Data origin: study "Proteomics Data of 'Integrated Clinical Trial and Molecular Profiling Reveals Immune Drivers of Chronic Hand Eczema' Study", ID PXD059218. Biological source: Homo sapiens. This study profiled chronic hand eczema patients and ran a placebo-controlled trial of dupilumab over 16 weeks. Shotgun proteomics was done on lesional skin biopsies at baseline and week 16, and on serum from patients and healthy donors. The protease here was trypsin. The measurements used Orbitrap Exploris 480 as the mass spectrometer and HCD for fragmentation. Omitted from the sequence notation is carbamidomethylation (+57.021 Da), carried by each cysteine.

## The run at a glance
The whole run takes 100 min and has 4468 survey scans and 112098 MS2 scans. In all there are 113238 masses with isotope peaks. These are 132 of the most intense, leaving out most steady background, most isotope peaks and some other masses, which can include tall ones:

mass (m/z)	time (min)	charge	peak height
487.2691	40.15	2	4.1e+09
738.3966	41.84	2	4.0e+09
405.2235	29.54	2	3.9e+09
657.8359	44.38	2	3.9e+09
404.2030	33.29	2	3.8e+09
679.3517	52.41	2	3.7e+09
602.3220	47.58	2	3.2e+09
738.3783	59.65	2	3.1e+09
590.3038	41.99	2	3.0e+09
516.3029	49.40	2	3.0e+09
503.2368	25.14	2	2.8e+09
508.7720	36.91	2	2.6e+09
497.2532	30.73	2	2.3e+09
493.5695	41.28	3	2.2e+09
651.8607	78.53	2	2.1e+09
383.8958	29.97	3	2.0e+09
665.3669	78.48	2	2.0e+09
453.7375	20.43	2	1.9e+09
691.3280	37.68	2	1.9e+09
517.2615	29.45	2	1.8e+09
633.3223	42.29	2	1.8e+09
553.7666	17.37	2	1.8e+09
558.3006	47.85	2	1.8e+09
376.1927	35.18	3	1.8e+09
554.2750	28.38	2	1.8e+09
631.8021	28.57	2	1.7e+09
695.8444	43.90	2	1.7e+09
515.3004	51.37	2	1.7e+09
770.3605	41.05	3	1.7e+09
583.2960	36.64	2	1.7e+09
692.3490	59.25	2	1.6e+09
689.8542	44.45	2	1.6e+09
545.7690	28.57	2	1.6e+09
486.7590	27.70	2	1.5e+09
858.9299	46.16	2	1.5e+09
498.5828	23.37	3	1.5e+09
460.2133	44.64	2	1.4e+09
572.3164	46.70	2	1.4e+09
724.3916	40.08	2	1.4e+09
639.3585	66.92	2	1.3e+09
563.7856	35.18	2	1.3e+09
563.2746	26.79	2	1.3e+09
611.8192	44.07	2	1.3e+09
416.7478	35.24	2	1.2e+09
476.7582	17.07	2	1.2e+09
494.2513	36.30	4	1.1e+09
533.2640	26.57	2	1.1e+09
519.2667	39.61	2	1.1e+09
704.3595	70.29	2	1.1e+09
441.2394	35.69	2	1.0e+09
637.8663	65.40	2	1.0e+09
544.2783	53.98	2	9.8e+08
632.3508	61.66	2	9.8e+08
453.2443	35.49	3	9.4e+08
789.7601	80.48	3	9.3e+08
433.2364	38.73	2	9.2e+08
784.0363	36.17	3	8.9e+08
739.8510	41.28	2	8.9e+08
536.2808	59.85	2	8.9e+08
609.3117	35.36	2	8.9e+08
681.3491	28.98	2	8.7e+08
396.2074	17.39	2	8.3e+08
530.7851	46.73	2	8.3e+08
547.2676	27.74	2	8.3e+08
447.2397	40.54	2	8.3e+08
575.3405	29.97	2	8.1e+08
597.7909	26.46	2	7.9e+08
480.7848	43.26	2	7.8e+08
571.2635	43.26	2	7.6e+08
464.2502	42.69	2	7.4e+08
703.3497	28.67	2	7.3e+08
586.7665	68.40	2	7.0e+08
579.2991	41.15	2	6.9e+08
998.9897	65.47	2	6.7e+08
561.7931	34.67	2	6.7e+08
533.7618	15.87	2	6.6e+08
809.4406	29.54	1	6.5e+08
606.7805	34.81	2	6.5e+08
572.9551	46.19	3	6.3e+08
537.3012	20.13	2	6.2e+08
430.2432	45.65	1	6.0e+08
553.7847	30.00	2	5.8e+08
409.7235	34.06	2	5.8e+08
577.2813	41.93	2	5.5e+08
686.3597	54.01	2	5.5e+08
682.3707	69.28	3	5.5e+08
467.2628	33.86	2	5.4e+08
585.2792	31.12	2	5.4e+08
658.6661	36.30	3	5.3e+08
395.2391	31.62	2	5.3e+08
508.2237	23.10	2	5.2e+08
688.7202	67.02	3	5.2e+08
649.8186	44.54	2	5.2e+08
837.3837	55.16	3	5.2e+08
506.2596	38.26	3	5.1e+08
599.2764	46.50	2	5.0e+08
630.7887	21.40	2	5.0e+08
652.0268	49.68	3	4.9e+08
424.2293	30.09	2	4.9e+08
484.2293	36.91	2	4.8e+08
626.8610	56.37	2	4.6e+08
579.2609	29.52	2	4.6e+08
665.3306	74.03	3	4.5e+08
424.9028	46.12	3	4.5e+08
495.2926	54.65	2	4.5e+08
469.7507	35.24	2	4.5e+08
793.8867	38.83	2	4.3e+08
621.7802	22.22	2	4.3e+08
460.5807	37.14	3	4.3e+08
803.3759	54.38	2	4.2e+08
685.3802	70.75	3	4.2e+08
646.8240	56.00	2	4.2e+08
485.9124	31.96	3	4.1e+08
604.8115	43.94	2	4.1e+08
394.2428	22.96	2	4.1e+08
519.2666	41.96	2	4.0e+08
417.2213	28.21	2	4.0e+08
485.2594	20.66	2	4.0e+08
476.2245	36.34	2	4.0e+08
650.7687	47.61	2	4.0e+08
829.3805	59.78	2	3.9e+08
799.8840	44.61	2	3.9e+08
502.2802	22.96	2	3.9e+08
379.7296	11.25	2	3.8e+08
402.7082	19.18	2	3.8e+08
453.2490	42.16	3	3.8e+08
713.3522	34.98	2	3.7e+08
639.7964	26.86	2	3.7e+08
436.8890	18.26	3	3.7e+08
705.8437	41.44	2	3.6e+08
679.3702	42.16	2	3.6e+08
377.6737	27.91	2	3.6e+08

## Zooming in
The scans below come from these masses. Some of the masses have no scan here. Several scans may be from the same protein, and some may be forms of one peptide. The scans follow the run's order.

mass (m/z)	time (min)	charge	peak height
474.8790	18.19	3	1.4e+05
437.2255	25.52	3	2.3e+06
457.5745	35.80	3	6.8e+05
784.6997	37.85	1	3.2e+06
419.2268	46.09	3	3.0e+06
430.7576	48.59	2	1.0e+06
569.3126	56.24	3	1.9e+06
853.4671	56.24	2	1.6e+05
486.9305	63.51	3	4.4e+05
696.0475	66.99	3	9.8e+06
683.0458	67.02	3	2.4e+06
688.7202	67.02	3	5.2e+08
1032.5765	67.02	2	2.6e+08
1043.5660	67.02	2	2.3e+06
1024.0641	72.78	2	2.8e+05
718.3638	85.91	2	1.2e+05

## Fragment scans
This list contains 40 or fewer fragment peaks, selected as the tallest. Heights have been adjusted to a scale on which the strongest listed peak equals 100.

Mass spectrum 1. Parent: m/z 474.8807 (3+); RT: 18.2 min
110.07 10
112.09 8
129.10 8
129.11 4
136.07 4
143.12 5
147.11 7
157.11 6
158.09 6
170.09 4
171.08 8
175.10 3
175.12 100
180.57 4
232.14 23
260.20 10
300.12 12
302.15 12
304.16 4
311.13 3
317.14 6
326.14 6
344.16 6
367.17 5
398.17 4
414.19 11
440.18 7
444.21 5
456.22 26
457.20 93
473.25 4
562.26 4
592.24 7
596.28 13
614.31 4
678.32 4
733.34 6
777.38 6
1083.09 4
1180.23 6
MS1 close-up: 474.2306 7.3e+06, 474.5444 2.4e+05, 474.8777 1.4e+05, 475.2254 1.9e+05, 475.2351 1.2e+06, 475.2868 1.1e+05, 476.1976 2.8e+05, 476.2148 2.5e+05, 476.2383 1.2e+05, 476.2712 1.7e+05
Possible sequences: no peptide assigned

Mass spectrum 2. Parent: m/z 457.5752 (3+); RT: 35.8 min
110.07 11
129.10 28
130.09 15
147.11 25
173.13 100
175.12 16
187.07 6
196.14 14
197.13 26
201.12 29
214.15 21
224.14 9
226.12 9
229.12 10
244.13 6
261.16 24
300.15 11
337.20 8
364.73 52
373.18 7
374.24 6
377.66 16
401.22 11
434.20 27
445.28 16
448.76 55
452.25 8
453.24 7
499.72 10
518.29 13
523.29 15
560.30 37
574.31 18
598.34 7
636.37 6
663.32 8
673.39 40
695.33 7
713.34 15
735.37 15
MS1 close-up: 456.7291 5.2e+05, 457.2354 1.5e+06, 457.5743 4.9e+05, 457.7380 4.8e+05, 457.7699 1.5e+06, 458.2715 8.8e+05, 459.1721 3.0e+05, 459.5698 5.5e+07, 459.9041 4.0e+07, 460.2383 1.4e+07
Possible sequences:
#1 RTDEHDLMLLK | 0.90
Source protein: Kallikrein-10 (KLK10, O43240)
Assignments: 147.11: y1, 373.18: b3, 377.66: b6^2, 434.20: b7^2, 499.72: b8^2, 129.10: y1-H2O, 130.09: y1-NH3, 110.07: immonium H

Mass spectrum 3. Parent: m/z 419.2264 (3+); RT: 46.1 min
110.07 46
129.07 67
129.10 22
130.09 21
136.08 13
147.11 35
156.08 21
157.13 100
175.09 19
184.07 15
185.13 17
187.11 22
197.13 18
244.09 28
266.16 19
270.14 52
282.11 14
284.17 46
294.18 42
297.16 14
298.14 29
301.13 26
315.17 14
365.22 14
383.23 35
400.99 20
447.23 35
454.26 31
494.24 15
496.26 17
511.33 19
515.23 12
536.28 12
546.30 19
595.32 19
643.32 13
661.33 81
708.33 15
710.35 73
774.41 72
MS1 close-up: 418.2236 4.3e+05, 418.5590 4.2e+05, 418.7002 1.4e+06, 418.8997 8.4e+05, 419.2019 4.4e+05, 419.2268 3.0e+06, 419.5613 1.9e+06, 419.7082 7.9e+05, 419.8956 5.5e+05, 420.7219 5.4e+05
Possible sequences:
#1 ALN[Ammonia-loss]SIIDVYHK | 0.70
Source protein: Protein S100-A8 (S100A8, P05109), if the peptide is right
Assignments: 147.11: y1, 284.17: y2, 447.23: y3, 546.30: y4, 661.33: y5, 774.41: y6, 536.28: y9^2, 185.13: b2, 129.10: y1-H2O, 130.09: y1-NH3, 266.16: y2-H2O, 643.32: y5-H2O, 157.13: a2, 298.14: int. LN[Ammonia-loss]S, 301.13: int. YH, 515.23: int. DVYH, 110.07: immonium H, 136.08: immonium Y

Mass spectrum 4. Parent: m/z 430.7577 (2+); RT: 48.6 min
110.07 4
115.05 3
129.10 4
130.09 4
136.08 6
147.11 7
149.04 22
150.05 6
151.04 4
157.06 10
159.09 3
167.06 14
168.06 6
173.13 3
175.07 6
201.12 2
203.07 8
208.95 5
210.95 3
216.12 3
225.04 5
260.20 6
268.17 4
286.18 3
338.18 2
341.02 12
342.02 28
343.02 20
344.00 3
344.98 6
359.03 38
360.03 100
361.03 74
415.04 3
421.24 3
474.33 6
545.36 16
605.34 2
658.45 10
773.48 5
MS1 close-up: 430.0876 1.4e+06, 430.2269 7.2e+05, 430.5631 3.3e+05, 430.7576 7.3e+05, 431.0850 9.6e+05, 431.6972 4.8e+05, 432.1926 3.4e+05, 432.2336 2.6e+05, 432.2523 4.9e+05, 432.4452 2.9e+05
Possible sequences:
#1 SDIATLLK | 0.90
Source protein: Ubiquitin carboxyl-terminal hydrolase 15 (USP15, Q9Y4E8)
Assignments: 147.11: y1, 260.20: y2, 474.33: y4, 545.36: y5, 658.45: y6, 203.07: b2, 129.10: y1-H2O, 130.09: y1-NH3, 175.07: a2

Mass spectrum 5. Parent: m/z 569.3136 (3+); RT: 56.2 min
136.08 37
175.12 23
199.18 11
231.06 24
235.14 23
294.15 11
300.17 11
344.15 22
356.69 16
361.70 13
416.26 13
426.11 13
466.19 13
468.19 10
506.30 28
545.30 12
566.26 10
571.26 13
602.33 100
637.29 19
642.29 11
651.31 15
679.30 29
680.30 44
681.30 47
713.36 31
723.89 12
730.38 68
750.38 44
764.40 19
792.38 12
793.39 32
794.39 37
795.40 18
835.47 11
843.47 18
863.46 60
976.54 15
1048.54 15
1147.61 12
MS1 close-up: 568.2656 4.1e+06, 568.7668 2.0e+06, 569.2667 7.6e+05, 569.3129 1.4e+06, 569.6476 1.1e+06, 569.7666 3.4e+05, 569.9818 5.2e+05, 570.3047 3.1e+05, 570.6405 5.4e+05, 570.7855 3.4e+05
Possible sequences:
#1 VGDDHLLLLQGEQLR | 0.99
Source protein: Kallikrein-10 (KLK10, O43240)
Assignments: 175.12: y1, 416.26: y3, 545.30: y4, 602.33: y5, 730.38: y6, 843.47: y7, 637.29: b6, 750.38: b7, 863.46: b8, 976.54: b9, 713.36: y6-NH3, 356.69: y6-H2O^2, 835.47: a8, 231.06: int. DD

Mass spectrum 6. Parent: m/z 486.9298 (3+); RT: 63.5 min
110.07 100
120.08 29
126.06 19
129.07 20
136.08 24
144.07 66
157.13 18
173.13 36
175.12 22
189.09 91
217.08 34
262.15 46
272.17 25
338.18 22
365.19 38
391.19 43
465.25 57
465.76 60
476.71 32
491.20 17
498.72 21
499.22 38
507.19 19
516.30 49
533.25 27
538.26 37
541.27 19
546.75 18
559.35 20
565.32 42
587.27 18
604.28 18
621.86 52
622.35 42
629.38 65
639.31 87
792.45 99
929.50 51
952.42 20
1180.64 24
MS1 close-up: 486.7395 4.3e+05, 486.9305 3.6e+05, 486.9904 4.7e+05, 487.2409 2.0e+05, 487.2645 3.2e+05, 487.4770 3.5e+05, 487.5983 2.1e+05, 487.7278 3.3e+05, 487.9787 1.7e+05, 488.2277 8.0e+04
Possible sequences:
#1 DTLSIHYLMLPR | 0.99
Source protein: Isoleucine--tRNA ligase, cytoplasmic (IARS1, P41252)
Assignments: 175.12: y1, 272.17: y2, 516.30: y4, 629.38: y5, 792.45: y6, 929.50: y7, 465.25: y7^2, 565.32: y9^2, 621.86: y10^2, 217.08: b2, 189.09: a2, 338.18: int. SIH, 110.07: immonium H, 136.08: immonium Y, 465.76: y7^2+i

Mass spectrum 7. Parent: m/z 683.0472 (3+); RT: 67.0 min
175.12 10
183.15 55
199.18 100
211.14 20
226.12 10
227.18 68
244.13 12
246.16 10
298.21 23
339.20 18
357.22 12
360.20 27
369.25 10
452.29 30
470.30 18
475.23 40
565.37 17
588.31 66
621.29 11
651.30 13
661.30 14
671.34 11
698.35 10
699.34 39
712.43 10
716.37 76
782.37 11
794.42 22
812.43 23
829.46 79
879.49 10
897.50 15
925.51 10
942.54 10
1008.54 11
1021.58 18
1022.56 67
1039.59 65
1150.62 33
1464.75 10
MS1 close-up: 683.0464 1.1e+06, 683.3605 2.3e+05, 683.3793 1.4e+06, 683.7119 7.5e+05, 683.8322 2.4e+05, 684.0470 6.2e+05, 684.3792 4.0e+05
Possible sequences:
#1 IIAATIENAQ[Ammonia-loss]PILQIDNAR | 0.85
Source protein: Keratin, type I cytoskeletal 16 (KRT16, P08779) (or a close relative)
Assignments: 175.12: y1, 246.16: y2, 360.20: y3, 475.23: y4, 588.31: y5, 716.37: y6, 829.46: y7, 942.54: y8, 1039.59: y9, 1150.62: y10, 1464.75: y13, 227.18: b2, 298.21: b3, 369.25: b4, 470.30: b5, 712.43: b7, 897.50: b9, 1008.54: b10, 699.34: y6-NH3, 812.43: y7-NH3, 925.51: y8-NH3, 1021.58: y9-H2O, 1022.56: y9-NH3, 452.29: b5-H2O, 565.37: b6-H2O, 879.49: b9-H2O, 199.18: a2, 183.15: int. PI-CO, 211.14: int. PI, 226.12: int. AAT-H2O, 244.13: int. AAT, 357.22: int. IAAT

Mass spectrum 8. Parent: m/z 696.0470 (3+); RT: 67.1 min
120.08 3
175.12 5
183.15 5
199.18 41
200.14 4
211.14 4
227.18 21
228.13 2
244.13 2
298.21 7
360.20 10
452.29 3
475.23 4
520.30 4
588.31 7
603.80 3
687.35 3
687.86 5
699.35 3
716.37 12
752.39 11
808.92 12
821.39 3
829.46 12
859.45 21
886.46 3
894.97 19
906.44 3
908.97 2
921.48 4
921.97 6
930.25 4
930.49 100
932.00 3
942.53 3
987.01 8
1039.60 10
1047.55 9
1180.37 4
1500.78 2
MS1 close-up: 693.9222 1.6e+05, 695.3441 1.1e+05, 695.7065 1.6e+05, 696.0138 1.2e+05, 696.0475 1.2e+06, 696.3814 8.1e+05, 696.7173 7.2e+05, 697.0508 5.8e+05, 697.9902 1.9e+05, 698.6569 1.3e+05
Compared with scan 7, this peptide measures about 39.00 Da heavier. Shared peaks include that scan's b3, y1, y3, y4, y5, y6, y7 and y9. Shifted by that mass: scan 7's b10 to 1047.55.
Possible sequences:
#1 IIAATIENAQPILQIDNAR plus a sodium ion in place of a proton (+21.982 Da), site not determined | 0.90
Source protein: Keratin, type I cytoskeletal 16 (KRT16, P08779) (or a close relative)
Assignments: 175.12: y1, 360.20: y3, 475.23: y4, 588.31: y5, 716.37: y6, 829.46: y7, 1039.60: y9, 520.30: y9^2, 752.39: y13^2, 808.92: y14^2, 859.45: y15^2, 894.97: y16^2, 930.49: y17^2, 227.18: b2, 298.21: b3, 1047.55: b10, 886.46: y16-NH3^2, 921.48: y17-H2O^2, 921.97: y17-NH3^2, 452.29: b5-H2O, 199.18: a2, 183.15: int. PI-CO, 211.14: int. PI, 244.13: int. AAT

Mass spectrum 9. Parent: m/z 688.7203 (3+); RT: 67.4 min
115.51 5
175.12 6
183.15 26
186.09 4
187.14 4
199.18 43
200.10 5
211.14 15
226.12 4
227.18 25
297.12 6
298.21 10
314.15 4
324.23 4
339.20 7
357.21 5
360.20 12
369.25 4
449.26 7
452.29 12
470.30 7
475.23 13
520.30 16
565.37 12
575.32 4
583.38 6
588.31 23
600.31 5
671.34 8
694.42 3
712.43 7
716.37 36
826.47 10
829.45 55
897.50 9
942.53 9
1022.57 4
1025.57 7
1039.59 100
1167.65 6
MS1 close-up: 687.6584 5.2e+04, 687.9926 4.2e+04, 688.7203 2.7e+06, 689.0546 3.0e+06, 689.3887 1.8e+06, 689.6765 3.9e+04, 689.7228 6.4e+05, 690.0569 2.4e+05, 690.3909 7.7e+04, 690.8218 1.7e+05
Against scan 7, the neutral mass is about 17.02 Da heavier. Recurring here: that scan's y1, y3, y4, y5, y6, y7, y8 and y9. Moved by the same mass: scan 7's b10 to 1025.57, y10 to 1167.65.
Possible sequences:
#1 IIAATIENAQPILQIDNAR | 0.99
Source protein: Keratin, type I cytoskeletal 16 (KRT16, P08779) (or a close relative)
Assignments: 175.12: y1, 360.20: y3, 475.23: y4, 588.31: y5, 716.37: y6, 829.45: y7, 942.53: y8, 1039.59: y9, 520.30: y9^2, 1167.65: y10, 227.18: b2, 298.21: b3, 369.25: b4, 470.30: b5, 583.38: b6, 712.43: b7, 826.47: b8, 897.50: b9, 1025.57: b10, 1022.57: y9-NH3, 575.32: y10-H2O^2, 452.29: b5-H2O, 565.37: b6-H2O, 694.42: b7-H2O, 199.18: a2, 183.15: int. PI-CO, 186.09: int. NA, 200.10: int. AQ, 211.14: int. PI, 226.12: int. QP, 314.15: int. NAQ, 324.23: int. PIL, 339.20: int. QPI, 357.21: int. IAAT

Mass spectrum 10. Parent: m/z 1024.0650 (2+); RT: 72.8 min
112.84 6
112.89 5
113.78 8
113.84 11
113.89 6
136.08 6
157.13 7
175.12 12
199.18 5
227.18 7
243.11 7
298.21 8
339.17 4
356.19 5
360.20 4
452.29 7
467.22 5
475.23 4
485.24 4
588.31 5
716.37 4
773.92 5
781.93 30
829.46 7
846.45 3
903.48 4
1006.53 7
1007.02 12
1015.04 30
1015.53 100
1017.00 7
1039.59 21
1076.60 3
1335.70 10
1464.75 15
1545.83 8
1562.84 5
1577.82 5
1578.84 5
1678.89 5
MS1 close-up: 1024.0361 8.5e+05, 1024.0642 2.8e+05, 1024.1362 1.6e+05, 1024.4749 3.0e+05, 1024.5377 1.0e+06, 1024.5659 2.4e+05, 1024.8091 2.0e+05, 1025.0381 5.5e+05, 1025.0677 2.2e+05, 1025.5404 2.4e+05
Same neutral mass as scan 7, at another charge, but 6 min later. A modification may sit on another residue here, which would move the fragments between the two sites. Shared peaks include that scan's y1, y3, y4, y5, y6, y7, y9 and y13.
Possible sequences:
#1 IIAATIEN[Ammonia-loss]AQPILQIDNAR | 0.55
#2 IIAATIENAQ[Ammonia-loss]PILQIDNAR | 0.20
The peaks do not settle the modification site.
Source protein: Keratin, type I cytoskeletal 16 (KRT16, P08779) (or a close relative), if the peptide is right
Assignments (first sequence): 175.12: y1, 360.20: y3, 475.23: y4, 588.31: y5, 716.37: y6, 829.46: y7, 1039.59: y9, 1335.70: y12, 1464.75: y13, 1577.82: y14, 1678.89: y15, 227.18: b2, 298.21: b3, 452.29: b5-H2O, 199.18: a2

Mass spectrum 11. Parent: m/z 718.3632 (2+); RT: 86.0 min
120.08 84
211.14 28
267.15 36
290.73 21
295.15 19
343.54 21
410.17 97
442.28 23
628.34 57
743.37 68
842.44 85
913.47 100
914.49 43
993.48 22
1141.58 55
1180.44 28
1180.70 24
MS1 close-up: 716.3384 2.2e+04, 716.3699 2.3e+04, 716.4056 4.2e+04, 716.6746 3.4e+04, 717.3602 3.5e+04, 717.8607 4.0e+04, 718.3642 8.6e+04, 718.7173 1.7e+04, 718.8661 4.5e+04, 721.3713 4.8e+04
Possible sequences:
#1 FFDIAVDGEPLGR | 0.99
Source protein: Peptidyl-prolyl cis-trans isomerase A (PPIA, P62937)
Assignments: 442.28: y4, 628.34: y6, 743.37: y7, 842.44: y8, 913.47: y9, 1141.58: y11, 295.15: b2, 410.17: b3, 267.15: a2, 211.14: int. PL, 120.08: immonium F

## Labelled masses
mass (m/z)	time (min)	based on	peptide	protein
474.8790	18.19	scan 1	unassigned	-
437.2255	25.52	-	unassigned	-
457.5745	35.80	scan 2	RTDEHDLMLLK	KLK10
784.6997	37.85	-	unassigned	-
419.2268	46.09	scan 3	ALN[Ammonia-loss]SIIDVYHK (uncertain)	S100A8, if the peptide is right
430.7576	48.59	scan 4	SDIATLLK	USP15
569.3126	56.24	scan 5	VGDDHLLLLQGEQLR	KLK10
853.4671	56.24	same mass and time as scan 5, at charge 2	VGDDHLLLLQGEQLR	KLK10
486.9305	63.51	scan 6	DTLSIHYLMLPR	IARS1
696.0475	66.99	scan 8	IIAATIENAQPILQIDNAR plus a sodium ion in place of a proton (+21.982 Da), site not determined	KRT16 (or a close relative)
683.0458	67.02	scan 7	IIAATIENAQ[Ammonia-loss]PILQIDNAR	KRT16 (or a close relative)
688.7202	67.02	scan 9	IIAATIENAQPILQIDNAR	KRT16 (or a close relative)
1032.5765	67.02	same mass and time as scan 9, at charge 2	IIAATIENAQPILQIDNAR	KRT16 (or a close relative)
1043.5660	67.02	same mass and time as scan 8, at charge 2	IIAATIENAQPILQIDNAR with a sodium ion in place of a proton (+21.982 Da); the site is not settled	KRT16 (or a close relative)
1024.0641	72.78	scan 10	IIAATIEN[Ammonia-loss]AQPILQIDNAR (uncertain)	KRT16 (or a close relative), if the peptide is right
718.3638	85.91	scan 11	FFDIAVDGEPLGR	PPIA

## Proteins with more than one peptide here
- Scans 2 and 5: 2 peptides of Kallikrein-10 (KLK10, O43240). These scans cover residues 96-110 and 132-142 of its 276 residues.